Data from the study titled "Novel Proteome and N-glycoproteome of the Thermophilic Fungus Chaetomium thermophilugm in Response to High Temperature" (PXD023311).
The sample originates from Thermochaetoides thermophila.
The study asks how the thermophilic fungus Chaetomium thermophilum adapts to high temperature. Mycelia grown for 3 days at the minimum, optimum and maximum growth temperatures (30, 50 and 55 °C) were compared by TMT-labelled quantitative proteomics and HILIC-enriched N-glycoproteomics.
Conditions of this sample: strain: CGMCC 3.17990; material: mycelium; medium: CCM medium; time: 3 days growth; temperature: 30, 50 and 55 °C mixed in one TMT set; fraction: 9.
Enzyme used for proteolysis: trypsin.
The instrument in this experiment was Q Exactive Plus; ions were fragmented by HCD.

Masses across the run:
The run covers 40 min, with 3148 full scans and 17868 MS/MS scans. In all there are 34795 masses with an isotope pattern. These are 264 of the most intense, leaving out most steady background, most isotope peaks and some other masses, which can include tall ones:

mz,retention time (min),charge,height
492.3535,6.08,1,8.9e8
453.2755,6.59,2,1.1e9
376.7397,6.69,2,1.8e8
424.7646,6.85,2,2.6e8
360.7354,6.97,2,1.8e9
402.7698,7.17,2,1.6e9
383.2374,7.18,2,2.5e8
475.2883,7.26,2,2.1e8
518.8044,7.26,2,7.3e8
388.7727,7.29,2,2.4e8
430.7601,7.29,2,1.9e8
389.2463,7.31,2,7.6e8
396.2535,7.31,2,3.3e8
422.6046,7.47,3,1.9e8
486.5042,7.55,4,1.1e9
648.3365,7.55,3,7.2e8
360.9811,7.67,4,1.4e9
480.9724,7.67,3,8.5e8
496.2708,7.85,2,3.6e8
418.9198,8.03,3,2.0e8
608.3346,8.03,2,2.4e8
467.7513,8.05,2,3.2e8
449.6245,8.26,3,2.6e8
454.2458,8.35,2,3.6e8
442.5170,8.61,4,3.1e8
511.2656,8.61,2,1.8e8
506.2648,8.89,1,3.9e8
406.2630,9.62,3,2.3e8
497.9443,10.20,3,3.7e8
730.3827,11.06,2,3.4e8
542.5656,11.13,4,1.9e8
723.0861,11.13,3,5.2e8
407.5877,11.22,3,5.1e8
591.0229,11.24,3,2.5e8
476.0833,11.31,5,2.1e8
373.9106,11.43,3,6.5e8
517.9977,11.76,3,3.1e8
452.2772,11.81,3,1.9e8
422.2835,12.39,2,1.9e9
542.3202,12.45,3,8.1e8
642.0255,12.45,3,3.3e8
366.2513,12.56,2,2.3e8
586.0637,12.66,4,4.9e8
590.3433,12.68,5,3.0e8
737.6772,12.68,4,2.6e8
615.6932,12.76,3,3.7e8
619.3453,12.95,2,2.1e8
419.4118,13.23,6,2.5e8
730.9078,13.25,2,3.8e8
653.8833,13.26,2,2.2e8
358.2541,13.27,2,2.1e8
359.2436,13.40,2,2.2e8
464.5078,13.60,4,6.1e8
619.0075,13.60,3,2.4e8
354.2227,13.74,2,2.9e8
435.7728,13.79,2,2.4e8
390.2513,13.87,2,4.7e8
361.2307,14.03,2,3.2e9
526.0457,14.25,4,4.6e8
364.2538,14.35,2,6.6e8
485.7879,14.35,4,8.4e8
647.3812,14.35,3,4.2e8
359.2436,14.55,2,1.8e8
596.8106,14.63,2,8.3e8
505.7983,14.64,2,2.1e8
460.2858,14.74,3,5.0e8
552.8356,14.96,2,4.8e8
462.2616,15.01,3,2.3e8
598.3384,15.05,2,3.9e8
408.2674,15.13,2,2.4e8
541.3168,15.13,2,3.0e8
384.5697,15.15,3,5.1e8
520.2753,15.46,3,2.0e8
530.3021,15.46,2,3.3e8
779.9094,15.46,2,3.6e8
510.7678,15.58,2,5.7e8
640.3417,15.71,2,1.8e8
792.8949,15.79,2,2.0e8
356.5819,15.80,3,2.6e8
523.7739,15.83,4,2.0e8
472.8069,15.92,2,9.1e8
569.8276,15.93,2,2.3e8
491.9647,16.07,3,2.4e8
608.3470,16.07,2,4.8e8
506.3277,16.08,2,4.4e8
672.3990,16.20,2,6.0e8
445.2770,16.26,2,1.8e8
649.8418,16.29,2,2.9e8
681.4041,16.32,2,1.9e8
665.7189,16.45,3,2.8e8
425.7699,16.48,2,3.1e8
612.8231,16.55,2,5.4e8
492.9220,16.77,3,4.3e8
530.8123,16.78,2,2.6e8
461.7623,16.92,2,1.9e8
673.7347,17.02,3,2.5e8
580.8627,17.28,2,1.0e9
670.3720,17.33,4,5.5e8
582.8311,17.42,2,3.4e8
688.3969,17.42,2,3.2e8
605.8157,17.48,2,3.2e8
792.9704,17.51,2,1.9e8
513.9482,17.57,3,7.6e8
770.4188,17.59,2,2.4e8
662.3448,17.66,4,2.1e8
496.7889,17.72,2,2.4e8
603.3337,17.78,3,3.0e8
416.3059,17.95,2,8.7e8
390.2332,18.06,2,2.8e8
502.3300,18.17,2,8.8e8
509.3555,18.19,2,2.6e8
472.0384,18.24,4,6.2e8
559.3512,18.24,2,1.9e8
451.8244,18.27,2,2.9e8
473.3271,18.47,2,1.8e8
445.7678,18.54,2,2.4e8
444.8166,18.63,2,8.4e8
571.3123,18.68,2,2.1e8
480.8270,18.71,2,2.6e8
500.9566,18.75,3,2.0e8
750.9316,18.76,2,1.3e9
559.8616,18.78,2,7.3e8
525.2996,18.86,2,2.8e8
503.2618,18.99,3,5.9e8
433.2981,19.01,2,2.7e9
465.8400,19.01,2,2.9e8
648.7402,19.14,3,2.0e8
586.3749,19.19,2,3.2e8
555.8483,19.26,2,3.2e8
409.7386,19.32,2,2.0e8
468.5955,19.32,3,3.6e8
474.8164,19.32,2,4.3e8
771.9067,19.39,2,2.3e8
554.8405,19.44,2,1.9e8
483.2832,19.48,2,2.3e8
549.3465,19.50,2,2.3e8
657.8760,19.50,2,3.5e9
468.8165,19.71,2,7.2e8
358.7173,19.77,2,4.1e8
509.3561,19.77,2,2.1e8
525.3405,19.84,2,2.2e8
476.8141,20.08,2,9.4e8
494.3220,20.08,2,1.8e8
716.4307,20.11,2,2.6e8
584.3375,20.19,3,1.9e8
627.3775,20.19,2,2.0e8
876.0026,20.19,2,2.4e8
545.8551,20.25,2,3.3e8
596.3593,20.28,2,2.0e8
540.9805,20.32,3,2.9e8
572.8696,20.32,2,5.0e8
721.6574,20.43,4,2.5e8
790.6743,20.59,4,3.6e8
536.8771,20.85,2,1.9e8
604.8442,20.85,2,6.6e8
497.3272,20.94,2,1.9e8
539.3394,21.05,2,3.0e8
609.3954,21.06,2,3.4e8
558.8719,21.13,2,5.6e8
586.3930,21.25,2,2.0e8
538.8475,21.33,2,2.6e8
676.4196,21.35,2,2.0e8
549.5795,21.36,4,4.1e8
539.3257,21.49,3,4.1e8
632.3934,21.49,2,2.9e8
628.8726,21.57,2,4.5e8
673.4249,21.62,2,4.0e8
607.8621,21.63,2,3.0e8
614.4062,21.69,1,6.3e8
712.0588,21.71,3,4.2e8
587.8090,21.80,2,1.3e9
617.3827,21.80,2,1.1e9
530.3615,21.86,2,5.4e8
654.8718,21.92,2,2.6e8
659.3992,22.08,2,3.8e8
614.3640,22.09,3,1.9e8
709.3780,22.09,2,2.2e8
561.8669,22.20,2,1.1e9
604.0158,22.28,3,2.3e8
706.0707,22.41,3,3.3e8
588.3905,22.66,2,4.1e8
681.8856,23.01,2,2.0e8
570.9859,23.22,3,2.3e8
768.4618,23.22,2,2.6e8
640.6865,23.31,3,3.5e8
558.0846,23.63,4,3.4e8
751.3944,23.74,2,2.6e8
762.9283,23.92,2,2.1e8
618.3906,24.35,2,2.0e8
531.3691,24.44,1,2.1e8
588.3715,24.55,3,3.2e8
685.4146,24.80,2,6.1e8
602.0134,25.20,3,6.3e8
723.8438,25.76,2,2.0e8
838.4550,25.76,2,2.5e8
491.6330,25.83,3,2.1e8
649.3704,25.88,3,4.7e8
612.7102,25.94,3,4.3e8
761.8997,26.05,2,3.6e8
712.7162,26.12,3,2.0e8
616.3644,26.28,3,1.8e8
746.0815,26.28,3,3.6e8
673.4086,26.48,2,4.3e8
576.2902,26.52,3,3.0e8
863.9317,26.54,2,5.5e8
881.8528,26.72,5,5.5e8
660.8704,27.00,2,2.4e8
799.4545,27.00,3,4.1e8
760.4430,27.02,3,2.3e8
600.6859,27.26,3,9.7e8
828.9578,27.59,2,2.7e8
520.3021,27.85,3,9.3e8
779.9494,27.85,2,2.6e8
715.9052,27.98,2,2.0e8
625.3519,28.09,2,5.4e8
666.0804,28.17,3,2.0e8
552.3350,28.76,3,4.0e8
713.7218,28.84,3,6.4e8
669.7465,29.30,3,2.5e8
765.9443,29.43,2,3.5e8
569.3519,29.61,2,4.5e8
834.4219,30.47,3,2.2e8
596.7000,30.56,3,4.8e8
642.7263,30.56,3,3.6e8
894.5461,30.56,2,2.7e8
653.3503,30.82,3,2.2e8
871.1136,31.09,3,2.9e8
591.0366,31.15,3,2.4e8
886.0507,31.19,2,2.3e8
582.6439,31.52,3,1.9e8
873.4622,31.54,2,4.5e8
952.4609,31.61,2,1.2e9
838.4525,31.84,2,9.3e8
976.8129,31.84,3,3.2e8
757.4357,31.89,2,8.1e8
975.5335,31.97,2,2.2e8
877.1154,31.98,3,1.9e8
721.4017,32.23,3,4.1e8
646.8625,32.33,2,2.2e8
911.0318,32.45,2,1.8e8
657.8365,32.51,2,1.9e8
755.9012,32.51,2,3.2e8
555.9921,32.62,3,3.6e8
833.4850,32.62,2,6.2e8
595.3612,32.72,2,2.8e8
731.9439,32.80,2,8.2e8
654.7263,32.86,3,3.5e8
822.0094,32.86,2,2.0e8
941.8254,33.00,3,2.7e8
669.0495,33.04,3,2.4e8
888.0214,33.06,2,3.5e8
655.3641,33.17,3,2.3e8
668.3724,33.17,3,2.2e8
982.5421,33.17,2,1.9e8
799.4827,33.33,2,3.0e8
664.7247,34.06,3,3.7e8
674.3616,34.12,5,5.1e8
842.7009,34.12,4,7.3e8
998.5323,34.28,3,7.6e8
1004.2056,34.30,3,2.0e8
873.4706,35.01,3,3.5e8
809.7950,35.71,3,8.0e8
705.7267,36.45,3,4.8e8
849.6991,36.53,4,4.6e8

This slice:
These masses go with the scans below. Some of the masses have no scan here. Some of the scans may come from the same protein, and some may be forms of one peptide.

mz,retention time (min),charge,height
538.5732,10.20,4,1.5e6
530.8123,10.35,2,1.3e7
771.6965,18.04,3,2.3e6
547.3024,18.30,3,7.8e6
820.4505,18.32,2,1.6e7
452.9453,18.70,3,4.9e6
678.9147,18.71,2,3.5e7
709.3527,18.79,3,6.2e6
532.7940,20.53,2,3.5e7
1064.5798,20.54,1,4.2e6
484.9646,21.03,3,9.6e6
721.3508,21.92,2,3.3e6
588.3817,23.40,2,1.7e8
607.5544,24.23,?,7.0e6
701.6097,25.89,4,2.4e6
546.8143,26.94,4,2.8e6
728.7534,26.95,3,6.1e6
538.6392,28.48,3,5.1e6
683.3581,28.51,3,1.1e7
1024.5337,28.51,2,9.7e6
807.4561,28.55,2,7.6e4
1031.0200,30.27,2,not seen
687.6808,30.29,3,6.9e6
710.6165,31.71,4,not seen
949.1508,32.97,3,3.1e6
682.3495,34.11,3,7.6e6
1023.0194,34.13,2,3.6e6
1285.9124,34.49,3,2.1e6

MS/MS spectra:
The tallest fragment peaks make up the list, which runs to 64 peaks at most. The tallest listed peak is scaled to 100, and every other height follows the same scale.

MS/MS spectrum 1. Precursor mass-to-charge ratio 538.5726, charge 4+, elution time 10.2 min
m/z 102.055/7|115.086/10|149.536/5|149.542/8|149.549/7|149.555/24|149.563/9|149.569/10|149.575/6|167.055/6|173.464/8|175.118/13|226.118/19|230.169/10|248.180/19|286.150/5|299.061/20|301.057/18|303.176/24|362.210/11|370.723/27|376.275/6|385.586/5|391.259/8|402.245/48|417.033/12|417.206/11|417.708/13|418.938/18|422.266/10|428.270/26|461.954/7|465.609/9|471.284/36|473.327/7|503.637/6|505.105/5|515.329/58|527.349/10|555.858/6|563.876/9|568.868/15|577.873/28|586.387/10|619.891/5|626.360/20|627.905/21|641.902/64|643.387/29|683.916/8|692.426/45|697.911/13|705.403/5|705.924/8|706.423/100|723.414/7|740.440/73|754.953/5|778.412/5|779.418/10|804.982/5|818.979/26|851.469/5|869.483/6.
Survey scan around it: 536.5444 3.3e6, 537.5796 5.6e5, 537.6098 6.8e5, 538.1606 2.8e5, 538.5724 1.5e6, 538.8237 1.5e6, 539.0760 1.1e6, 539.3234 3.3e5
Explained peaks: [(175.118, "y1+"), (303.176, "y3+"), (402.245, "y4+"), (515.329, "y5+"), (643.387, "y6+"), (740.440, "y7+"), (370.723, "y7++"), (869.483, "y8+"), (527.349, "b6++"), (577.873, "b7++"), (385.586, "b7+++"), (641.902, "b8++"), (428.270, "b8+++"), (706.423, "b9++"), (471.284, "b9+++"), (754.953, "b10++"), (503.637, "b10+++"), (818.979, "b11++"), (286.150, "y3-NH3+"), (626.360, "y6-NH3+"), (723.414, "y7-NH3+"), (362.210, "y7-NH3++"), (851.469, "y8-H2O+"), (568.868, "b7-H2O++"), (697.911, "b9-NH3++"), (226.118, "internal PQ"), (102.055, "Imm-E"), (230.169, "cleaved tag")]
Likeliest peptide: [TMT6plex]-K[TMT6plex]RPAAATQEPQIVGAR
Confidence in the match: 99%
From: Origin recognition complex subunit 1 (CTHT_0008920, G0S067, Chaetomium thermophilum)

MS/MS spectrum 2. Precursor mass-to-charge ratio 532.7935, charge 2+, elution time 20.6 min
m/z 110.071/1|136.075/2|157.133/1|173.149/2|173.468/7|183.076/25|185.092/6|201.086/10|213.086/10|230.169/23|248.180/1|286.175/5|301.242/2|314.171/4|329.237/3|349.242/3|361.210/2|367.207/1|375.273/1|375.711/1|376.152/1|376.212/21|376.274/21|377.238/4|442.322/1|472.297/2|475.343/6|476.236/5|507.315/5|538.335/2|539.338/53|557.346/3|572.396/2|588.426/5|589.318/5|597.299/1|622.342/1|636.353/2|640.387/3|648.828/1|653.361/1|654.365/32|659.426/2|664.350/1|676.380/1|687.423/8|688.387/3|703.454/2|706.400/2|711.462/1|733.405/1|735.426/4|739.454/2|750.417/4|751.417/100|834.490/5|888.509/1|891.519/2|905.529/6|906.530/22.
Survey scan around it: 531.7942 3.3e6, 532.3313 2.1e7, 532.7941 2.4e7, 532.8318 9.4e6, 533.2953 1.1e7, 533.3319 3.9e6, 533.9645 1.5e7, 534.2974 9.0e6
Explained peaks: [(376.274, "y1+"), (539.338, "y2+"), (654.365, "y3+"), (751.417, "y4+"), (376.212, "y4++"), (201.086, "b2+"), (314.171, "b3+"), (636.353, "y3-H2O+"), (733.405, "y4-H2O+"), (367.207, "y4-H2O++"), (183.076, "b2-H2O+"), (286.175, "a3+"), (185.092, "internal PD-CO"), (213.086, "internal PD"), (376.152, "internal PDY"), (136.075, "Imm-Y"), (230.169, "cleaved tag")]
Likeliest peptide: [Acetyl]-SALPDYK[TMT6plex]
Confidence in the match: 98%
From: Orotate phosphoribosyltransferase (CTHT_0029650, G0S8F0, Chaetomium thermophilum)

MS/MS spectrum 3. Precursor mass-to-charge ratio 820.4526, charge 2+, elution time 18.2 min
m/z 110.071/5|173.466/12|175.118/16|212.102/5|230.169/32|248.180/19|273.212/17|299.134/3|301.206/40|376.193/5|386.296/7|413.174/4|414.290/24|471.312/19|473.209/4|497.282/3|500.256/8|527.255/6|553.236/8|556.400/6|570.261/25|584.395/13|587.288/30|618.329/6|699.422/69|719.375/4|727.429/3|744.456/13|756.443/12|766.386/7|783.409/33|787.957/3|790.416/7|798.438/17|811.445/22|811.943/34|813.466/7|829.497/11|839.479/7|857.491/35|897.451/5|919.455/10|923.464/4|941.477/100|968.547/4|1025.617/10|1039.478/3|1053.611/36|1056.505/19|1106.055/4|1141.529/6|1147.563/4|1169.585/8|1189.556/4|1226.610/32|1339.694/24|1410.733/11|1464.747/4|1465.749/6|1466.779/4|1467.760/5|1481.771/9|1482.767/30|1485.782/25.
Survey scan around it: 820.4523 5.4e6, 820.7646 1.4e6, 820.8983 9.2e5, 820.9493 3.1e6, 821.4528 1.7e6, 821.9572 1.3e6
Explained peaks: [(175.118, "y1+"), (376.193, "y3+"), (587.288, "y5+"), (783.409, "y7+"), (941.477, "y9+"), (1056.505, "y10+"), (1169.585, "y11+"), (1226.610, "y12+"), (1339.694, "y13+"), (301.206, "b1+"), (414.290, "b2+"), (471.312, "b3+"), (584.395, "b4+"), (699.422, "b5+"), (756.443, "b6+"), (857.491, "b7+"), (1053.611, "b9+"), (473.209, "y4-NH3+"), (570.261, "y5-NH3+"), (766.386, "y7-NH3+"), (923.464, "y9-H2O+"), (1039.478, "y10-NH3+"), (839.479, "b7-H2O+"), (273.212, "a1+"), (386.296, "a2+"), (556.400, "a4+"), (829.497, "a7+"), (1025.617, "a9+"), (811.445, "p-H2O++"), (811.943, "p-NH3++"), (212.102, "internal PN"), (299.134, "internal PNS"), (413.174, "internal PNSN"), (230.169, "cleaved tag")]
Likeliest peptide: [TMT6plex]-ALGLN[Deamidated]GTPVPNSNR
Confidence in the match: 99%
From: RRM domain-containing protein (CTHT_0055850, G0SC42, Chaetomium thermophilum)

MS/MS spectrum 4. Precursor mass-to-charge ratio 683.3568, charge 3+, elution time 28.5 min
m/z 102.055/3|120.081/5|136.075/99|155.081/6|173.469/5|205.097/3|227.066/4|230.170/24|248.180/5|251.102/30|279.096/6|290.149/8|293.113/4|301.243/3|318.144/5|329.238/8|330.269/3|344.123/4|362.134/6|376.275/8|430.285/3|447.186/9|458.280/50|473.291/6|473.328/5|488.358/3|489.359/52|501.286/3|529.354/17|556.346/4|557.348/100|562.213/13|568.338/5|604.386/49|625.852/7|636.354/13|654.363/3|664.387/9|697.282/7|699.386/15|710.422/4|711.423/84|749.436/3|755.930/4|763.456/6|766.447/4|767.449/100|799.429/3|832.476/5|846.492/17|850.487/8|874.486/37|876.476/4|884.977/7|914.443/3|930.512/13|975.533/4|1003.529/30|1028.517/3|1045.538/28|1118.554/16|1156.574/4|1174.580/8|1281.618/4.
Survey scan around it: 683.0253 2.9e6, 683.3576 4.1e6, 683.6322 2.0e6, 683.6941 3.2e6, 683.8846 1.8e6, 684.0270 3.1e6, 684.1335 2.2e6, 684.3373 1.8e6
Explained peaks: [(489.359, "y2+"), (604.386, "y3+"), (767.449, "y4+"), (930.512, "y5+"), (1045.538, "y6+"), (1174.580, "y7+"), (329.238, "b1+"), (458.280, "b2+"), (557.348, "b3+"), (711.423, "b5+"), (874.486, "b6+"), (1003.529, "b7+"), (1118.554, "b8+"), (1281.618, "b9+"), (749.436, "y4-H2O+"), (1028.517, "y6-NH3+"), (1156.574, "y7-H2O+"), (301.243, "a1+"), (430.285, "a2+"), (529.354, "a3+"), (846.492, "a6+"), (975.533, "a7+"), (155.081, "internal PG"), (251.102, "internal N[Deamidated]Y-CO"), (279.096, "internal N[Deamidated]Y"), (293.113, "internal YE"), (318.144, "internal PGY"), (447.186, "internal PGYE"), (473.291, "internal DK[TMT6plex]"), (562.213, "internal PGYEN[Deamidated]"), (636.354, "internal YDK[TMT6plex]"), (102.055, "Imm-E"), (136.075, "Imm-Y"), (230.170, "cleaved tag")]
Likeliest peptide: [TMT6plex]-VEVPGYEN[Deamidated]YYDK[TMT6plex]L
Confidence in the match: 99%
From: Elongation factor 2 (CTHT_0033570, G0S5T7, Chaetomium thermophilum)

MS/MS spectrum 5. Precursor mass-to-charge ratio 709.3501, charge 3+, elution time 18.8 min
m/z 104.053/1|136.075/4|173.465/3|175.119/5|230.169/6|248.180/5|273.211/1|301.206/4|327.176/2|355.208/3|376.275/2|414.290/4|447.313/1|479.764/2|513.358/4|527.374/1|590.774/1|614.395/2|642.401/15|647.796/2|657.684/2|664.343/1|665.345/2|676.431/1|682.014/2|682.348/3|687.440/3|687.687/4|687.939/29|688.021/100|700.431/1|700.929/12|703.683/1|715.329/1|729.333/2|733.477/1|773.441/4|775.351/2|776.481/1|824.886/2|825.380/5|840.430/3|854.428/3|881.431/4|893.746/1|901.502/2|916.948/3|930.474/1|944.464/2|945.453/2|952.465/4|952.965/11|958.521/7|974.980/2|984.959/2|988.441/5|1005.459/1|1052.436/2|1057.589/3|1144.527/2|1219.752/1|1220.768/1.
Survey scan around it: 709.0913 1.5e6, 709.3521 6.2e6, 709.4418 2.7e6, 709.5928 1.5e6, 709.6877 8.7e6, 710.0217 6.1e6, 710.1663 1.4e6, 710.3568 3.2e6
Explained peaks: [(175.119, "y1+"), (301.206, "b1+"), (414.290, "b2+"), (513.358, "b3+"), (642.401, "b4+"), (773.441, "b5+"), (901.502, "b6+"), (958.521, "b7+"), (1057.589, "b8+"), (854.428, "b13++"), (355.208, "y3-CH4SO+"), (1052.436, "y8-NH3+"), (273.211, "a1+"), (688.021, "p-CH4SO+++"), (703.683, "p-NH3+++"), (104.053, "Imm-M"), (136.075, "Imm-Y"), (230.169, "cleaved tag")]
Likeliest peptide: [TMT6plex]-ALVEMQGVYC[Carbamidomethyl]GNRPM[Oxidation]R
Confidence in the match: 99%
From: RRM domain-containing protein (CTHT_0055850, G0SC42, Chaetomium thermophilum)

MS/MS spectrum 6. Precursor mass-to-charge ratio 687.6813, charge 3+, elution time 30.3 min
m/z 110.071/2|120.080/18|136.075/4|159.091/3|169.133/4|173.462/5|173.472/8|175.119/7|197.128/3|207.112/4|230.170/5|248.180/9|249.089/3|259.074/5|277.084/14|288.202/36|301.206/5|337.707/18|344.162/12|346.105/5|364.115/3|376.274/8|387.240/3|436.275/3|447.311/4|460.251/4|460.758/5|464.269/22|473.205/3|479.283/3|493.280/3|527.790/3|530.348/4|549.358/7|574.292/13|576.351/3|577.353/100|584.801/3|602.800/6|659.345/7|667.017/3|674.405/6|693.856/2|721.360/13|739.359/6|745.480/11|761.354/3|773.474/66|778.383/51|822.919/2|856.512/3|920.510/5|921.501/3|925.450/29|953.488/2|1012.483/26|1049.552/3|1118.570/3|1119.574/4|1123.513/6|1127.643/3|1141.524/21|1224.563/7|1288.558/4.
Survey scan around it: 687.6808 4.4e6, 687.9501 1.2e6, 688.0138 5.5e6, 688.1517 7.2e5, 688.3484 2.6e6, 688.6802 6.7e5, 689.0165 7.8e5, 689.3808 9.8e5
Explained peaks: [(175.119, "y1+"), (288.202, "y2+"), (460.251, "y4+"), (574.292, "y5+"), (721.360, "y6+"), (778.383, "y7+"), (925.450, "y8+"), (1012.483, "y9+"), (1141.524, "y10+"), (1288.558, "y11+"), (301.206, "b1+"), (464.269, "b2+"), (577.353, "b3+"), (674.405, "b4+"), (773.474, "b5+"), (920.510, "b6+"), (1049.552, "b7+"), (761.354, "y7-NH3+"), (1123.513, "y10-H2O+"), (1224.563, "y11-CH4SO+"), (856.512, "b6-CH4SO+"), (1118.570, "b8-H2O+"), (436.275, "a2+"), (549.358, "a3+"), (745.480, "a5+"), (169.133, "internal PV-CO"), (197.128, "internal PV"), (249.089, "internal M[Oxidation]E-CO"), (259.074, "internal M[Oxidation]E-H2O"), (277.084, "internal M[Oxidation]E"), (344.162, "internal PVM[Oxidation]"), (346.105, "internal M[Oxidation]ES-H2O"), (364.115, "internal M[Oxidation]ES"), (473.205, "internal PVM[Oxidation]E"), (120.080, "Imm-F"), (136.075, "Imm-Y"), (230.170, "cleaved tag"), (1119.574, "b8-H2O+ 13C")]
Likeliest peptide: [TMT6plex]-AYLPVM[Oxidation]ESFGFNGDLR
Confidence in the match: 99%
From: Elongation factor 2 (CTHT_0033570, G0S5T7, Chaetomium thermophilum)

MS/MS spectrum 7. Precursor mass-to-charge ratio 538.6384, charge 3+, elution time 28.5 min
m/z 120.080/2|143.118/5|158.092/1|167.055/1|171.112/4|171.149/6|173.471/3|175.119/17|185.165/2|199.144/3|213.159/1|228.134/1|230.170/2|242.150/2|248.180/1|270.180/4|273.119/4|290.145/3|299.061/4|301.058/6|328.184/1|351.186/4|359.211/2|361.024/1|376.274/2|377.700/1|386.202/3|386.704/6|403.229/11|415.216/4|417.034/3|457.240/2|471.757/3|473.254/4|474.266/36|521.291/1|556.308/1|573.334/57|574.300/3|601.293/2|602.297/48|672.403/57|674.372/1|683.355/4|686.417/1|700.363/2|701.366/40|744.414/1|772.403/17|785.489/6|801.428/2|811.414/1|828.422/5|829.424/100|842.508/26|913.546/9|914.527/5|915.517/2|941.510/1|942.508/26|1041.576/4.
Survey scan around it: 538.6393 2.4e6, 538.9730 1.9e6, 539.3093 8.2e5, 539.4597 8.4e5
Explained peaks: [(175.119, "y1+"), (290.145, "y2+"), (403.229, "y3+"), (474.266, "y4+"), (573.334, "y5+"), (672.403, "y6+"), (785.489, "y7+"), (842.508, "y8+"), (913.546, "y9+"), (359.211, "b1+"), (473.254, "b3+"), (602.297, "b4+"), (701.366, "b5+"), (772.403, "b6+"), (829.424, "b7+"), (942.508, "b8+"), (1041.576, "b9+"), (158.092, "y1-NH3+"), (273.119, "y2-NH3+"), (386.202, "y3-NH3+"), (457.240, "y4-NH3+"), (556.308, "y5-NH3+"), (683.355, "b5-H2O+"), (811.414, "b7-H2O+"), (574.300, "a4+"), (801.428, "a7+"), (143.118, "internal VA-CO"), (171.112, "internal VA"), (171.149, "internal VV-CO"), (185.165, "internal IV-CO"), (199.144, "internal VV"), (213.159, "internal IV"), (228.134, "internal VAG"), (242.150, "internal AGI"), (270.180, "internal GIV"), (230.170, "cleaved tag")]
Likeliest peptide: [TMT6plex]-EGGEVAGIVVALDR
Confidence in the match: 99%
From: Orotate phosphoribosyltransferase (CTHT_0029650, G0S8F0, Chaetomium thermophilum)

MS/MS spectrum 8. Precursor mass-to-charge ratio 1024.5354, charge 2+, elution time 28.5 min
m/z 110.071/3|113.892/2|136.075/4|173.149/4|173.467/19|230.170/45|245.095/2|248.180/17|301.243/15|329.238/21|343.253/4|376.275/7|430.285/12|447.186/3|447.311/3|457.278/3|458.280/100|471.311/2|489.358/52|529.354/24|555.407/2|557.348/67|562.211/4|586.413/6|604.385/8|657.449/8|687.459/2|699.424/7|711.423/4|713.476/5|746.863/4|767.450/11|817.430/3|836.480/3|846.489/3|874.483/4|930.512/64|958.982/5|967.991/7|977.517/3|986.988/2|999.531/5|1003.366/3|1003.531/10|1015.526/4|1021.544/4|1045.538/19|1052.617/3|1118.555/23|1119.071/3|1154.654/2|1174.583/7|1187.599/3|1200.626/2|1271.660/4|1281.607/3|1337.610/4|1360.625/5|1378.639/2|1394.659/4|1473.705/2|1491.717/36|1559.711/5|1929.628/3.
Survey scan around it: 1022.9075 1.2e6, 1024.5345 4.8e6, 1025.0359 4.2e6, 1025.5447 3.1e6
The same neutral mass as scan 4, in a different charge state and at about the same time. The peaks in common include scan 4's b8+, b9+, y2+, y3+, y4+, y5+, y6+ and y7+.
Explained peaks: [(489.358, "y2+"), (604.385, "y3+"), (767.450, "y4+"), (930.512, "y5+"), (1045.538, "y6+"), (1174.583, "y7+"), (1394.659, "y9+"), (1491.717, "y10+"), (329.238, "b1+"), (458.280, "b2+"), (557.348, "b3+"), (711.423, "b5+"), (874.483, "b6+"), (1003.531, "b7+"), (1118.555, "b8+"), (1281.607, "b9+"), (1559.711, "b11+"), (958.982, "b12++"), (1473.705, "y10-H2O+"), (301.243, "a1+"), (430.285, "a2+"), (529.354, "a3+"), (846.489, "a6+"), (1015.526, "p-H2O++"), (447.186, "internal PGYE"), (562.211, "internal PGYEN[Deamidated]"), (136.075, "Imm-Y"), (230.170, "cleaved tag")]
Likeliest peptide: [TMT6plex]-VEVPGYEN[Deamidated]YYDK[TMT6plex]L
Confidence in the match: 99%
From: Elongation factor 2 (CTHT_0033570, G0S5T7, Chaetomium thermophilum)

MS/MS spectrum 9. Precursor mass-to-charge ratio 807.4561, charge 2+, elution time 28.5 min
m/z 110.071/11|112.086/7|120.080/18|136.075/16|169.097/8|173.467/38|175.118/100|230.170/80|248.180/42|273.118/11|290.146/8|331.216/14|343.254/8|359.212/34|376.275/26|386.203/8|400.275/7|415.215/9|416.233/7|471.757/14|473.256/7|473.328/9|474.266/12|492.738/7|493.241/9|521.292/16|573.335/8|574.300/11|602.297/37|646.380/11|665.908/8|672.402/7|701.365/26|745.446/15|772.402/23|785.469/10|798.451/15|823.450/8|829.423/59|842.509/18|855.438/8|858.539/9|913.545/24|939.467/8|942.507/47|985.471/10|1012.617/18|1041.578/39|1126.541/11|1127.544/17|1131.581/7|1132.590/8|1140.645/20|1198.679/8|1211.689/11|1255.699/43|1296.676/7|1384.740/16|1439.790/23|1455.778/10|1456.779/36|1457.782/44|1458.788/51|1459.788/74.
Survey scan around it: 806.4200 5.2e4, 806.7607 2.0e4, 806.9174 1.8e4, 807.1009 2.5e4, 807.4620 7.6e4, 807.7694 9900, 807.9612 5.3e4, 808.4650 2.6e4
Same neutral mass as scan 7, at another charge and at about the same time. Shared peaks include that scan's b9+, y1+, y2+, y4+, y5+, y6+, y8+ and y9+.
Explained peaks: [(175.118, "y1+"), (290.146, "y2+"), (474.266, "y4+"), (573.335, "y5+"), (672.402, "y6+"), (842.509, "y8+"), (913.545, "y9+"), (1012.617, "y10+"), (1198.679, "y12+"), (1255.699, "y13+"), (359.212, "b1+"), (416.233, "b2+"), (473.256, "b3+"), (602.297, "b4+"), (701.365, "b5+"), (772.402, "b6+"), (829.423, "b7+"), (942.507, "b8+"), (1041.578, "b9+"), (1140.645, "b10+"), (1211.689, "b11+"), (1439.790, "b13+"), (273.118, "y2-NH3+"), (386.203, "y3-NH3+"), (331.216, "a1+"), (574.300, "a4+"), (798.451, "p-H2O++"), (112.086, "Imm-R-NH3"), (230.170, "cleaved tag")]
Likeliest peptide: [TMT6plex]-EGGEVAGIVVALDR
Confidence in the match: 99%
From: Orotate phosphoribosyltransferase (CTHT_0029650, G0S8F0, Chaetomium thermophilum)

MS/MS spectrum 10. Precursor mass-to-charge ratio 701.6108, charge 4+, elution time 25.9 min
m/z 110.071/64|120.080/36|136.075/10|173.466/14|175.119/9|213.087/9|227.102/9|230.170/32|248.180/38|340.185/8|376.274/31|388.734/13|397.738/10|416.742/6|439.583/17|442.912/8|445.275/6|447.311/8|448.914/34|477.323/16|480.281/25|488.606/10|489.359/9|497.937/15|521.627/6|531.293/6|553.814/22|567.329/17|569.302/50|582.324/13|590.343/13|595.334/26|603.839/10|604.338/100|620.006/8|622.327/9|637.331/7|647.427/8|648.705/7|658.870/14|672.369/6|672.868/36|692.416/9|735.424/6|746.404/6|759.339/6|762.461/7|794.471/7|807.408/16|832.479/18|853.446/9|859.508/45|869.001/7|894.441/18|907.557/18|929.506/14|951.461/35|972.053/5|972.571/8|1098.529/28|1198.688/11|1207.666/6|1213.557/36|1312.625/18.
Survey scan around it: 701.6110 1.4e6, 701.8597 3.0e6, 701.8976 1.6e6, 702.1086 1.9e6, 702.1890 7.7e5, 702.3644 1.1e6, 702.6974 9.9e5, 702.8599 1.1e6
Explained peaks: [(175.119, "y1+"), (622.327, "y5+"), (807.408, "y7+"), (894.441, "y8+"), (951.461, "y9+"), (1098.529, "y10+"), (1213.557, "y11+"), (1312.625, "y12+"), (480.281, "b5++"), (553.814, "b6++"), (1207.666, "b7+"), (604.338, "b7++"), (672.868, "b8++"), (448.914, "b8+++"), (746.404, "b9++"), (497.937, "b9+++"), (853.446, "b11++"), (569.302, "b11+++"), (637.331, "b13+++"), (595.334, "b7-H2O++"), (110.071, "Imm-H"), (120.080, "Imm-F"), (136.075, "Imm-Y"), (230.170, "cleaved tag")]
Likeliest peptide: [TMT6plex]-AK[TMT6plex]GEDFTHFVDFGSGQNYLGR
Confidence in the match: 99%
From: Methyltransferase domain-containing protein (CTHT_0029250, G0S837, Chaetomium thermophilum)

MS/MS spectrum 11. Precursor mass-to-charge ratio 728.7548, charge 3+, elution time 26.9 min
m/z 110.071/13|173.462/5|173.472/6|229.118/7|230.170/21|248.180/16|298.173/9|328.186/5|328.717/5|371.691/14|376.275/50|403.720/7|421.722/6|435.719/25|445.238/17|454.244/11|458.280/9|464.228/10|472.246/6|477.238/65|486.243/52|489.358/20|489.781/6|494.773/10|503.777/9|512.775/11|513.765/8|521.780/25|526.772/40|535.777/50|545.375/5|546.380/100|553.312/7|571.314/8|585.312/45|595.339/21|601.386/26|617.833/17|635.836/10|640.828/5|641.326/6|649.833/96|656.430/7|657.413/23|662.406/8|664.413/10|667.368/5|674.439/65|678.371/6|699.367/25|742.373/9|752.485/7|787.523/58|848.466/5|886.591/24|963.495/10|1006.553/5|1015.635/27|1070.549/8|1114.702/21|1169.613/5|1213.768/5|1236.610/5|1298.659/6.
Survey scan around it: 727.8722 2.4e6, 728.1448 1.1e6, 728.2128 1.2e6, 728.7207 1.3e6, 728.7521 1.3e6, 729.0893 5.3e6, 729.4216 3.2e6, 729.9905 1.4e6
Explained peaks: [(376.275, "y1+"), (489.358, "y2+"), (546.380, "y3+"), (674.439, "y4+"), (787.523, "y5+"), (886.591, "y6+"), (1015.635, "y7+"), (1114.702, "y8+"), (1213.768, "y9+"), (458.280, "b2+"), (595.339, "b3+"), (298.173, "b3++"), (742.373, "b4+"), (371.691, "b4++"), (435.719, "b5++"), (486.243, "b6++"), (1070.549, "b7+"), (535.777, "b7++"), (1169.613, "b8+"), (585.312, "b8++"), (1298.659, "b9+"), (649.833, "b9++"), (699.367, "b10++"), (656.430, "y4-H2O+"), (657.413, "y4-NH3+"), (678.371, "b4-CH4SO+"), (477.238, "b6-H2O++"), (1006.553, "b7-CH4SO+"), (526.772, "b7-H2O++"), (640.828, "b9-H2O++"), (641.326, "b9-NH3++"), (229.118, "internal VE"), (328.186, "internal VVE"), (110.071, "Imm-H"), (230.170, "cleaved tag")]
Likeliest peptide: [TMT6plex]-EVHM[Oxidation]QTVVEVLQGIK[TMT6plex]
Confidence in the match: 99%
From: Actin-related protein 2/3 complex subunit 5 (CTHT_0005540, G0RY60, Chaetomium thermophilum)

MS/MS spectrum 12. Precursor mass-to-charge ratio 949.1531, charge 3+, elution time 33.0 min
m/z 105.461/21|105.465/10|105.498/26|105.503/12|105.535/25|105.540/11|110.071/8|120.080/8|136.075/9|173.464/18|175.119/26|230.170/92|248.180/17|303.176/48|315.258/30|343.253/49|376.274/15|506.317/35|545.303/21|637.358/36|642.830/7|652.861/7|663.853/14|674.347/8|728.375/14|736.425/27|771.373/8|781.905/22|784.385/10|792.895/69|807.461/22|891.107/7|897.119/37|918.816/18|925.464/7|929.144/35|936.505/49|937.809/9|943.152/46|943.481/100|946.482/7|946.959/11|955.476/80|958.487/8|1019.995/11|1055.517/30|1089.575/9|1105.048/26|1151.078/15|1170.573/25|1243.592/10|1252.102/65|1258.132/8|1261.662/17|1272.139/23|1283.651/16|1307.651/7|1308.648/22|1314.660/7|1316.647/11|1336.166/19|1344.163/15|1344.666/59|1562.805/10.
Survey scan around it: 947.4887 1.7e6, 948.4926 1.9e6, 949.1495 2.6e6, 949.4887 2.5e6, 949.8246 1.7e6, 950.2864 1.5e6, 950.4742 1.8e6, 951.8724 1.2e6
Explained peaks: [(175.119, "y1+"), (303.176, "y3+"), (545.303, "y5+"), (674.347, "y6+"), (652.861, "y9++"), (1562.805, "y11+"), (781.905, "y11++"), (955.476, "y14++"), (1019.995, "y15++"), (1055.517, "y16++"), (1105.048, "y17++"), (1170.573, "y18++"), (1252.102, "y19++"), (343.253, "b1+"), (506.317, "b2+"), (637.358, "b3+"), (736.425, "b4+"), (807.461, "b5+"), (936.505, "b6+"), (1283.651, "b9+"), (1151.078, "b15++"), (1272.139, "b17++"), (1307.651, "b18++"), (1336.166, "b19++"), (946.959, "y14-NH3++"), (1243.592, "y19-NH3++"), (315.258, "a1+"), (943.152, "p-H2O+++"), (943.481, "p-NH3+++"), (136.075, "Imm-Y"), (230.170, "cleaved tag")]
Likeliest peptide: [TMT6plex]-LYMVAEPLDEELC[Carbamidomethyl]K[TMT6plex]EIEAGR + a sodium ion in place of a proton (+21.982 Da) (site open)
Confidence in the match: 90%
From: Elongation factor 2 (CTHT_0033570, G0S5T7, Chaetomium thermophilum)

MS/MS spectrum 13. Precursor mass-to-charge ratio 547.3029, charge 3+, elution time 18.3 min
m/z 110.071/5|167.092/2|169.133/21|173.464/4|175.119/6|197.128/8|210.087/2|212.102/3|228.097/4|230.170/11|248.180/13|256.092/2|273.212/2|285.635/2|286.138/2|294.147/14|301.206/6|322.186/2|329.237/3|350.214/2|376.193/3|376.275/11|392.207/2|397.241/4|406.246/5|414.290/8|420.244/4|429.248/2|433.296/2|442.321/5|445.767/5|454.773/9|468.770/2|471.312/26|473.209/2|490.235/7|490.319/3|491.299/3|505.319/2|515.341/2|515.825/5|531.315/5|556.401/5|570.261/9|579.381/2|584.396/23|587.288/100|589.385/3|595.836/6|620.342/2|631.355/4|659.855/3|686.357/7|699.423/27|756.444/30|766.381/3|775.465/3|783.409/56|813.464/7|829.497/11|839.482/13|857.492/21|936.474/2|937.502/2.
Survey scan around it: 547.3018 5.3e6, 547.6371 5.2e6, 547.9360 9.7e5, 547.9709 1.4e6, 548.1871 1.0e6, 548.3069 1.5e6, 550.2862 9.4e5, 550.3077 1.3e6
The same neutral mass as scan 3, at another charge and at about the same time. Shared peaks include scan 3's b4+, b5+, b6+, b7+, y1+, y3+, y5+ and y7+.
Explained peaks: [(175.119, "y1+"), (376.193, "y3+"), (490.235, "y4+"), (587.288, "y5+"), (294.147, "y5++"), (686.357, "y6+"), (783.409, "y7+"), (392.207, "y7++"), (301.206, "b1+"), (414.290, "b2+"), (471.312, "b3+"), (584.396, "b4+"), (699.423, "b5+"), (756.444, "b6+"), (857.492, "b7+"), (473.209, "y4-NH3+"), (570.261, "y5-NH3+"), (285.635, "y5-NH3++"), (766.381, "y7-NH3+"), (839.482, "b7-H2O+"), (273.212, "a1+"), (556.401, "a4+"), (829.497, "a7+"), (169.133, "internal PV-CO"), (197.128, "internal PV"), (212.102, "internal PN"), (286.138, "internal GLN[Deamidated]"), (230.170, "cleaved tag")]
Likeliest peptide: [TMT6plex]-ALGLN[Deamidated]GTPVPNSNR
Confidence in the match: 99%
From: RRM domain-containing protein (CTHT_0055850, G0SC42, Chaetomium thermophilum)

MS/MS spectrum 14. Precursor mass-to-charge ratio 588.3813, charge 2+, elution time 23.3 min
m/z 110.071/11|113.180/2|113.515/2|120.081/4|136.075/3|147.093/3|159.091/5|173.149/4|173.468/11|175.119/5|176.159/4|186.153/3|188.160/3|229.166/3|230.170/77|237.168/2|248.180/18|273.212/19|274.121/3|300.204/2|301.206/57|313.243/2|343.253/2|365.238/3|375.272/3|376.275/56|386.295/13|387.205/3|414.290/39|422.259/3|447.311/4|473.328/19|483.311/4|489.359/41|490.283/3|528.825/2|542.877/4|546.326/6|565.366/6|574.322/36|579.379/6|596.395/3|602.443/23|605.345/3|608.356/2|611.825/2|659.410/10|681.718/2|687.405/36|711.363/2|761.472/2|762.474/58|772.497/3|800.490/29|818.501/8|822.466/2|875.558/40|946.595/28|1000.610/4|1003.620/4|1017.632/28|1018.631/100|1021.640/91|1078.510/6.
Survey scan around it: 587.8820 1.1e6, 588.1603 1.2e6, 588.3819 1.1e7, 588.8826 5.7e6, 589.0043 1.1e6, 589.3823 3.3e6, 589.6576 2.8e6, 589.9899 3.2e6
Explained peaks: no ion series assigned
Likeliest peptide: no reliable match

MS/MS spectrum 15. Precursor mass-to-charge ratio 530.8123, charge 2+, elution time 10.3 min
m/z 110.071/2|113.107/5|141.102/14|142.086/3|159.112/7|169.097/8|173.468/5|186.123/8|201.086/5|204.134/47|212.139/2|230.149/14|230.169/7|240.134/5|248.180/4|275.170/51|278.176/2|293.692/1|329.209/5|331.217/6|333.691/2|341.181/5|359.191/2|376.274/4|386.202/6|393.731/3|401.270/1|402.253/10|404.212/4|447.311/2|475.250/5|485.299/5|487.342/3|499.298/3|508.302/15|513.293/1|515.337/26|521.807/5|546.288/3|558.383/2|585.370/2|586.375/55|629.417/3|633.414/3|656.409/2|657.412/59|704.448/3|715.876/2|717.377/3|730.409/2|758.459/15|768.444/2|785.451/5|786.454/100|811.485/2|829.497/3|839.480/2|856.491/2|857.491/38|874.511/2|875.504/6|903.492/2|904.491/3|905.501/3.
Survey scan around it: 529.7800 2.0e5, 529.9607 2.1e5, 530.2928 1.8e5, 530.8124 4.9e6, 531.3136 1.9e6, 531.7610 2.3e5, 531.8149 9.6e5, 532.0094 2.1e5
Explained peaks: [(331.217, "y2+"), (402.253, "y3+"), (515.337, "y4+"), (586.375, "y5+"), (293.692, "y5++"), (475.250, "b2+"), (546.288, "b3+"), (730.409, "b5+"), (521.807, "p-H2O++"), (230.169, "cleaved tag")]
Likeliest peptide: [TMT6plex]-NMAIARR
Confidence in the match: 80%
From: Ubiquitin-protein ligase-like protein (CTHT_0054870, G0SBU9, Chaetomium thermophilum), if the peptide is right

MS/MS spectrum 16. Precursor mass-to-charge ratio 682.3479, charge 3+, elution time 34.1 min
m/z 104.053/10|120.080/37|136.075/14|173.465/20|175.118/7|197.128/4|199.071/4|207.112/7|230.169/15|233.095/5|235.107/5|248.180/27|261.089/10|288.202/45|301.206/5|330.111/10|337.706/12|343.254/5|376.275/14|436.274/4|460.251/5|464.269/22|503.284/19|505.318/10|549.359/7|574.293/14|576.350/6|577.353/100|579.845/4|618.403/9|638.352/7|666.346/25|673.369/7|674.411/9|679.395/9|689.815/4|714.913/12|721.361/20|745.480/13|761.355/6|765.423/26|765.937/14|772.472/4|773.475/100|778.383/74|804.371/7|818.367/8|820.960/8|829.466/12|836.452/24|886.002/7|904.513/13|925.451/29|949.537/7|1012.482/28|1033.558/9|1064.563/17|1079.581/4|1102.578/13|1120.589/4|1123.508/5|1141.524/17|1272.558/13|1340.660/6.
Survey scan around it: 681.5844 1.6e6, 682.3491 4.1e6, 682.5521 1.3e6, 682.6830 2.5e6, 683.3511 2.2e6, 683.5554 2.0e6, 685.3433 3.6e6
Relative to scan 6, the neutral mass is about 16.00 Da lighter. Recurring here: scan 6's y2+, y4+, y5+, y6+, y7+, y8+, y9+ and y10+. Shifted by that mass: that scan's b6+ to 904.513, b7+ to 1033.558, y11+ to 1272.558.
Explained peaks: [(175.118, "y1+"), (288.202, "y2+"), (460.251, "y4+"), (574.293, "y5+"), (721.361, "y6+"), (778.383, "y7+"), (925.451, "y8+"), (1012.482, "y9+"), (1141.524, "y10+"), (1272.558, "y11+"), (301.206, "b1+"), (464.269, "b2+"), (577.353, "b3+"), (674.411, "b4+"), (773.475, "b5+"), (904.513, "b6+"), (1033.558, "b7+"), (1120.589, "b8+"), (761.355, "y7-NH3+"), (1123.508, "y10-H2O+"), (1102.578, "b8-H2O+"), (436.274, "a2+"), (549.359, "a3+"), (745.480, "a5+"), (197.128, "internal PV"), (207.112, "internal SF-CO"), (233.095, "internal ME-CO"), (235.107, "internal SF"), (261.089, "internal ME"), (104.053, "Imm-M"), (120.080, "Imm-F"), (136.075, "Imm-Y"), (230.169, "cleaved tag")]
Likeliest peptide: [TMT6plex]-AYLPVMESFGFNGDLR
Confidence in the match: 99%
From: Elongation factor 2 (CTHT_0033570, G0S5T7, Chaetomium thermophilum)

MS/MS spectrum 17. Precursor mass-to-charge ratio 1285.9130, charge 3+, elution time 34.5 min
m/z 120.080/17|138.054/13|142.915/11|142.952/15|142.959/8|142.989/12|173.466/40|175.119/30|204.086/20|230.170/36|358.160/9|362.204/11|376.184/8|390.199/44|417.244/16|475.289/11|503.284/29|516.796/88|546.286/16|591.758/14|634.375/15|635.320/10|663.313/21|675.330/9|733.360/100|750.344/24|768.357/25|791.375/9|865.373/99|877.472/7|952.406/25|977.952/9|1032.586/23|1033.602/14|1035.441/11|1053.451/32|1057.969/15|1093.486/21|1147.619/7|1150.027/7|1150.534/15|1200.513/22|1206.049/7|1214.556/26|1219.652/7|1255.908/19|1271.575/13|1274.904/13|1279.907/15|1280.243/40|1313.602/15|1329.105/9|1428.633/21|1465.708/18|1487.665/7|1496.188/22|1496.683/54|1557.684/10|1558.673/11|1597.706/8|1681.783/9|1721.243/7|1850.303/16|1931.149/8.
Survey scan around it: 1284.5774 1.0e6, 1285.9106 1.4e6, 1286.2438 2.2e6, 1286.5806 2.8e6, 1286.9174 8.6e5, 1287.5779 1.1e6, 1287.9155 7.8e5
Explained peaks: no ion series assigned
Likeliest peptide: unassigned

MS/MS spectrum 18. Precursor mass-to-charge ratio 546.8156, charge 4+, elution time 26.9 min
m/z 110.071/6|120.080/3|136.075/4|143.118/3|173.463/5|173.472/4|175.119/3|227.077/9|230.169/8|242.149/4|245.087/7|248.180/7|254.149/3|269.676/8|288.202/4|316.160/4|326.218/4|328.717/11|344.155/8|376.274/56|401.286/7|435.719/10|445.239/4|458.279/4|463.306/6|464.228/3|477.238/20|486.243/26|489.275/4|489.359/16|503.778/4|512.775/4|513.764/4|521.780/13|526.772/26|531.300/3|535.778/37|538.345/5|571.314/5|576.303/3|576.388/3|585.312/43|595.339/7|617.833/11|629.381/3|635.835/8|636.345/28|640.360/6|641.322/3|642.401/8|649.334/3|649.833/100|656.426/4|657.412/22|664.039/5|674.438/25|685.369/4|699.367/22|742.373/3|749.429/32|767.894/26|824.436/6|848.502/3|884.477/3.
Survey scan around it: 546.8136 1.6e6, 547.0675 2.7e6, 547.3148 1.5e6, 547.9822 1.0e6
The same neutral mass as scan 11, in a different charge state and at about the same time. The peaks in common include that scan's b6++, b7++, b8++, b9++, b10++, y1+, y2+ and y4+.
Explained peaks: [(376.274, "y1+"), (489.359, "y2+"), (674.438, "y4+"), (458.279, "b2+"), (595.339, "b3+"), (742.373, "b4+"), (435.719, "b5++"), (486.243, "b6++"), (535.778, "b7++"), (585.312, "b8++"), (649.833, "b9++"), (699.367, "b10++"), (656.426, "y4-H2O+"), (657.412, "y4-NH3+"), (477.238, "b6-H2O++"), (526.772, "b7-H2O++"), (576.303, "b8-H2O++"), (641.322, "b9-NH3++"), (242.149, "internal LQ"), (110.071, "Imm-H"), (230.169, "cleaved tag")]
Likeliest peptide: [TMT6plex]-EVHM[Oxidation]QTVVEVLQGIK[TMT6plex]
Confidence in the match: 99%
From: Actin-related protein 2/3 complex subunit 5 (CTHT_0005540, G0RY60, Chaetomium thermophilum)

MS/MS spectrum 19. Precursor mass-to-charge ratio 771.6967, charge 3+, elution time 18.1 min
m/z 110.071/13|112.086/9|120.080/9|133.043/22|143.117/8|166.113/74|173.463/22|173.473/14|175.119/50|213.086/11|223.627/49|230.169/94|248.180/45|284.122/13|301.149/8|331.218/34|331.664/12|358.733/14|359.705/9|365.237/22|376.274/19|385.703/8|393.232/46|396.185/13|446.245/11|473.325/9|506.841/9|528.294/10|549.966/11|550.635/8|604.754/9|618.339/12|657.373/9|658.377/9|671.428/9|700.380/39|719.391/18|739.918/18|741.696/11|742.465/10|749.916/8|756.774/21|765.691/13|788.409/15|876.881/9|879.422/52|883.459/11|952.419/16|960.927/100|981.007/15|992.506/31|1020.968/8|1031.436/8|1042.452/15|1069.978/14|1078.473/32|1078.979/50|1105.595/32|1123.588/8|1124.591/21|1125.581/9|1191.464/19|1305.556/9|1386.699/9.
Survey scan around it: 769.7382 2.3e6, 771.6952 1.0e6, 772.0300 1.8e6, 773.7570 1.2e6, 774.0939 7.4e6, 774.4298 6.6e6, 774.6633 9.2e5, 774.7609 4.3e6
Explained peaks: [(175.119, "y1+"), (331.218, "y2+"), (166.113, "y2++"), (446.245, "y3+"), (223.627, "y3++"), (331.664, "y5++"), (396.185, "y6++"), (604.754, "y9++"), (876.881, "y14++"), (960.927, "y16++"), (393.232, "b1+"), (618.339, "b4+"), (719.391, "b5+"), (879.422, "b6+"), (992.506, "b7+"), (1105.595, "b8+"), (1069.978, "b16++"), (1031.436, "y8-NH3+"), (1191.464, "y9-NH3+"), (952.419, "y16-NH3++"), (365.237, "a1+"), (765.691, "p-H2O+++"), (112.086, "Imm-R-NH3"), (133.043, "Imm-C(cam)"), (230.169, "cleaved tag")]
Likeliest peptide: [TMT6plex]-YPAGTC[Carbamidomethyl]ILC[Carbamidomethyl]QEETDDRR
Confidence in the match: 99%
From: E3 ubiquitin-protein ligase (CTHT_0056400, G0SC93, Chaetomium thermophilum)

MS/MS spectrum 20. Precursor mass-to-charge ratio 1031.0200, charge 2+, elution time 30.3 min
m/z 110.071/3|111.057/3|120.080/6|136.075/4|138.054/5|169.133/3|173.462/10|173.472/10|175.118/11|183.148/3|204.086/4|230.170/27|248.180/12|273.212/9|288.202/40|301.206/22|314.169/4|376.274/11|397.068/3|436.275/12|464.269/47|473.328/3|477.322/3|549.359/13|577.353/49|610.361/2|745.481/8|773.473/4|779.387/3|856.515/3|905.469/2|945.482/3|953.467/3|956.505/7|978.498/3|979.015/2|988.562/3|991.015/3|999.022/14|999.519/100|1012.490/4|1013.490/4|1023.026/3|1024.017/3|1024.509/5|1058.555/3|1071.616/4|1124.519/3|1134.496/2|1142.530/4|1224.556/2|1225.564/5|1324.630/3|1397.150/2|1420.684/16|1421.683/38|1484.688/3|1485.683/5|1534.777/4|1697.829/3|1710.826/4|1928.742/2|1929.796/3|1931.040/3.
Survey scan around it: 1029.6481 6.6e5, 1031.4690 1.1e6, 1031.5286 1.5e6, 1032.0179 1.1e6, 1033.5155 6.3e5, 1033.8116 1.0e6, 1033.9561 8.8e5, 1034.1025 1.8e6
The same neutral mass as scan 6, in a different charge state and at about the same time. The peaks in common include scan 6's b1+, b2+, b3+, b5+, y1+, y2+ and y9+.
Explained peaks: [(175.118, "y1+"), (288.202, "y2+"), (1012.490, "y9+"), (1484.688, "y13+"), (301.206, "b1+"), (464.269, "b2+"), (577.353, "b3+"), (773.473, "b5+"), (1224.556, "y11-CH4SO+"), (1420.684, "y13-CH4SO+"), (856.515, "b6-CH4SO+"), (273.212, "a1+"), (436.275, "a2+"), (549.359, "a3+"), (745.481, "a5+"), (999.022, "p-CH4SO++"), (120.080, "Imm-F"), (136.075, "Imm-Y"), (230.170, "cleaved tag"), (1013.490, "y9+ 13C"), (1485.683, "y13+ 13C")]
Likeliest peptide: [TMT6plex]-AYLPVM[Oxidation]ESFGFNGDLR
Confidence in the match: 90%
From: Elongation factor 2 (CTHT_0033570, G0S5T7, Chaetomium thermophilum)

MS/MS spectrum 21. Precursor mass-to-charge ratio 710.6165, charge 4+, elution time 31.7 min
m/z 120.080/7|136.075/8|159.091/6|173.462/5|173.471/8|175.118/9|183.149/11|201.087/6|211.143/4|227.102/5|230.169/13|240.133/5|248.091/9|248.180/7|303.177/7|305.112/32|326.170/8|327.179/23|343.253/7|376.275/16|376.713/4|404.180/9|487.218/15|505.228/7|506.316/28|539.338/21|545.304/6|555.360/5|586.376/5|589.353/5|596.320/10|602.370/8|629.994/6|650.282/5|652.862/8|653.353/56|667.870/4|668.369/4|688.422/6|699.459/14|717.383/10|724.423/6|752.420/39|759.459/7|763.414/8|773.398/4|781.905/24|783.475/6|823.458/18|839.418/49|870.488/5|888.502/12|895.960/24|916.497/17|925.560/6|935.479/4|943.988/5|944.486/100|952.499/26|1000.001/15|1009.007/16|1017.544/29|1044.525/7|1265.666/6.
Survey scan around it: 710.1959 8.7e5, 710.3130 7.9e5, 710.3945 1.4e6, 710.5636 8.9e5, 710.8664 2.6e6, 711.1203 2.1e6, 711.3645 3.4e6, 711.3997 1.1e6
Compared with scan 12, this peptide measures about 6.00 Da lighter. The peaks in common include scan 12's b1+, b2+, y1+, y3+, y5+, y9++ and y11++.
Explained peaks: [(175.118, "y1+"), (303.177, "y3+"), (545.304, "y5+"), (596.320, "y8++"), (652.862, "y9++"), (717.383, "y10++"), (781.905, "y11++"), (839.418, "y12++"), (895.960, "y13++"), (944.486, "y14++"), (629.994, "y14+++"), (1009.007, "y15++"), (1044.525, "y16++"), (343.253, "b1+"), (506.316, "b2+"), (653.353, "b3+"), (752.420, "b4+"), (823.458, "b5+"), (952.499, "b6+"), (773.398, "y11-NH3++"), (935.479, "y14-H2O++"), (1000.001, "y15-H2O++"), (589.353, "b3-CH4SO+"), (688.422, "b4-CH4SO+"), (759.459, "b5-CH4SO+"), (888.502, "b6-CH4SO+"), (724.423, "a4+"), (183.149, "internal PL-CO"), (201.087, "internal AE"), (211.143, "internal PL"), (227.102, "internal EP"), (326.170, "internal PLD"), (136.075, "Imm-Y"), (230.169, "cleaved tag")]
Likeliest peptide: [TMT6plex]-LYM[Oxidation]VAEPLDEELC[Carbamidomethyl]K[TMT6plex]EIEAGR
Confidence in the match: 99%
From: Elongation factor 2 (CTHT_0033570, G0S5T7, Chaetomium thermophilum)

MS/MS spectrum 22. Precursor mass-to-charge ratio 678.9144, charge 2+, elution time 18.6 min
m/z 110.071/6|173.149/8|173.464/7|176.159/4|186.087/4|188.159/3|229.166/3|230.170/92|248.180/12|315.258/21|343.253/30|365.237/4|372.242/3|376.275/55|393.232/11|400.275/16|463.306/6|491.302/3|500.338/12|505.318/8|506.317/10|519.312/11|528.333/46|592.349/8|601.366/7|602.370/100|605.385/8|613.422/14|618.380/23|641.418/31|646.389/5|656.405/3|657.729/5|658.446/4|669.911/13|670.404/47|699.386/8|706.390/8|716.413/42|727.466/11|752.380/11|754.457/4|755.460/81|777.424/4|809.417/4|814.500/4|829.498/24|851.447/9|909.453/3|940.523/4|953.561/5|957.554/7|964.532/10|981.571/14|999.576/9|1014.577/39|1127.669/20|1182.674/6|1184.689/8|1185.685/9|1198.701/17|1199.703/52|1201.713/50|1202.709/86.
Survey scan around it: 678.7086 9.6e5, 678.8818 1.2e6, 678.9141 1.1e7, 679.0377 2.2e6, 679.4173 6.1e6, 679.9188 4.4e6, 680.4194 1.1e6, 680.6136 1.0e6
Explained peaks: [(376.275, "y1+"), (505.318, "y2+"), (602.370, "y3+"), (716.413, "y4+"), (829.498, "y5+"), (957.554, "y6+"), (1014.577, "y7+"), (343.253, "b1+"), (400.275, "b2+"), (528.333, "b3+"), (641.418, "b4+"), (755.460, "b5+"), (699.386, "y4-NH3+"), (940.523, "y6-NH3+"), (964.532, "b7-NH3+"), (315.258, "a1+"), (500.338, "a3+"), (613.422, "a4+"), (727.466, "a5+"), (669.911, "p-H2O++"), (670.404, "p-NH3++"), (186.087, "internal GQ"), (230.170, "cleaved tag")]
Likeliest peptide: [TMT6plex]-LGQLNPEK[TMT6plex]
Confidence in the match: 99%
From: Orotate phosphoribosyltransferase (CTHT_0029650, G0S8F0, Chaetomium thermophilum)

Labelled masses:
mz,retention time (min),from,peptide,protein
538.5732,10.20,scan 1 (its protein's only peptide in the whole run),[TMT6plex]-K[TMT6plex]RPAAATQEPQIVGAR,Origin recognition complex subunit 1 (G0S067) (rests on one peptide)
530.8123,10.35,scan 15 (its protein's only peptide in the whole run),[TMT6plex]-NMAIARR (uncertain),"Ubiquitin-protein ligase-like protein (G0SBU9), if the peptide is right (rests on one peptide)"
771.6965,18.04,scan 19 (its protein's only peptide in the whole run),[TMT6plex]-YPAGTC[Carbamidomethyl]ILC[Carbamidomethyl]QEETDDRR,E3 ubiquitin-protein ligase (G0SC93) (rests on one peptide)
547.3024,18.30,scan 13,[TMT6plex]-ALGLN[Deamidated]GTPVPNSNR,RRM domain-containing protein (G0SC42)
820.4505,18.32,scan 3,[TMT6plex]-ALGLN[Deamidated]GTPVPNSNR,RRM domain-containing protein (G0SC42)
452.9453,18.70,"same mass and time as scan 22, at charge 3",[TMT6plex]-LGQLNPEK[TMT6plex],Orotate phosphoribosyltransferase (G0S8F0)
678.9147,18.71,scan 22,[TMT6plex]-LGQLNPEK[TMT6plex],Orotate phosphoribosyltransferase (G0S8F0)
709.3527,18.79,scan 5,[TMT6plex]-ALVEMQGVYC[Carbamidomethyl]GNRPM[Oxidation]R,RRM domain-containing protein (G0SC42)
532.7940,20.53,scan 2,[Acetyl]-SALPDYK[TMT6plex],Orotate phosphoribosyltransferase (G0S8F0)
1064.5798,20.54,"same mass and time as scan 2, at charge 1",[Acetyl]-SALPDYK[TMT6plex],Orotate phosphoribosyltransferase (G0S8F0)
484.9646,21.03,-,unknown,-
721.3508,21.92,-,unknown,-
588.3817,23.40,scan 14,unknown,-
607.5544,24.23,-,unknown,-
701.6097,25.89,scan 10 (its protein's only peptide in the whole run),[TMT6plex]-AK[TMT6plex]GEDFTHFVDFGSGQNYLGR,Methyltransferase domain-containing protein (G0S837) (rests on one peptide)
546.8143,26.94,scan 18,[TMT6plex]-EVHM[Oxidation]QTVVEVLQGIK[TMT6plex],Actin-related protein 2/3 complex subunit 5 (G0RY60)
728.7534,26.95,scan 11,[TMT6plex]-EVHM[Oxidation]QTVVEVLQGIK[TMT6plex],Actin-related protein 2/3 complex subunit 5 (G0RY60)
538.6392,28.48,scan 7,[TMT6plex]-EGGEVAGIVVALDR,Orotate phosphoribosyltransferase (G0S8F0)
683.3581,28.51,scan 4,[TMT6plex]-VEVPGYEN[Deamidated]YYDK[TMT6plex]L,Elongation factor 2 (G0S5T7)
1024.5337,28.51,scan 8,[TMT6plex]-VEVPGYEN[Deamidated]YYDK[TMT6plex]L,Elongation factor 2 (G0S5T7)
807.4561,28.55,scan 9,[TMT6plex]-EGGEVAGIVVALDR,Orotate phosphoribosyltransferase (G0S8F0)
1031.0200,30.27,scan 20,[TMT6plex]-AYLPVM[Oxidation]ESFGFNGDLR,Elongation factor 2 (G0S5T7)
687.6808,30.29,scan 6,[TMT6plex]-AYLPVM[Oxidation]ESFGFNGDLR,Elongation factor 2 (G0S5T7)
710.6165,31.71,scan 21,[TMT6plex]-LYM[Oxidation]VAEPLDEELC[Carbamidomethyl]K[TMT6plex]EIEAGR,Elongation factor 2 (G0S5T7)
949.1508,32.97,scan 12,"[TMT6plex]-LYMVAEPLDEELC[Carbamidomethyl]K[TMT6plex]EIEAGR and a sodium ion in place of a proton (+21.982 Da), position not fixed by the fragments",Elongation factor 2 (G0S5T7)
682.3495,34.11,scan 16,[TMT6plex]-AYLPVMESFGFNGDLR,Elongation factor 2 (G0S5T7)
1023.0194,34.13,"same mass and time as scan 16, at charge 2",[TMT6plex]-AYLPVMESFGFNGDLR,Elongation factor 2 (G0S5T7)
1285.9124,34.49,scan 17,unknown,-

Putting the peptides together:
- Scans 2, 7, 9 and 22: 3 peptides of Orotate phosphoribosyltransferase (CTHT_0029650, G0S8F0, Chaetomium thermophilum). These scans cover residues 2-8, 93-100 and 155-168 of its 234 residues.
- Scans 3, 5 and 13: 2 peptides of RRM domain-containing protein (CTHT_0055850, G0SC42, Chaetomium thermophilum). These scans cover residues 98-111 and 192-207 of its 393 residues.
- Scans 4, 6, 8, 12, 16, 20 and 21: 3 peptides of Elongation factor 2 (CTHT_0033570, G0S5T7, Chaetomium thermophilum). These scans cover residues 588-607, 772-787 and 833-845 of its 845 residues.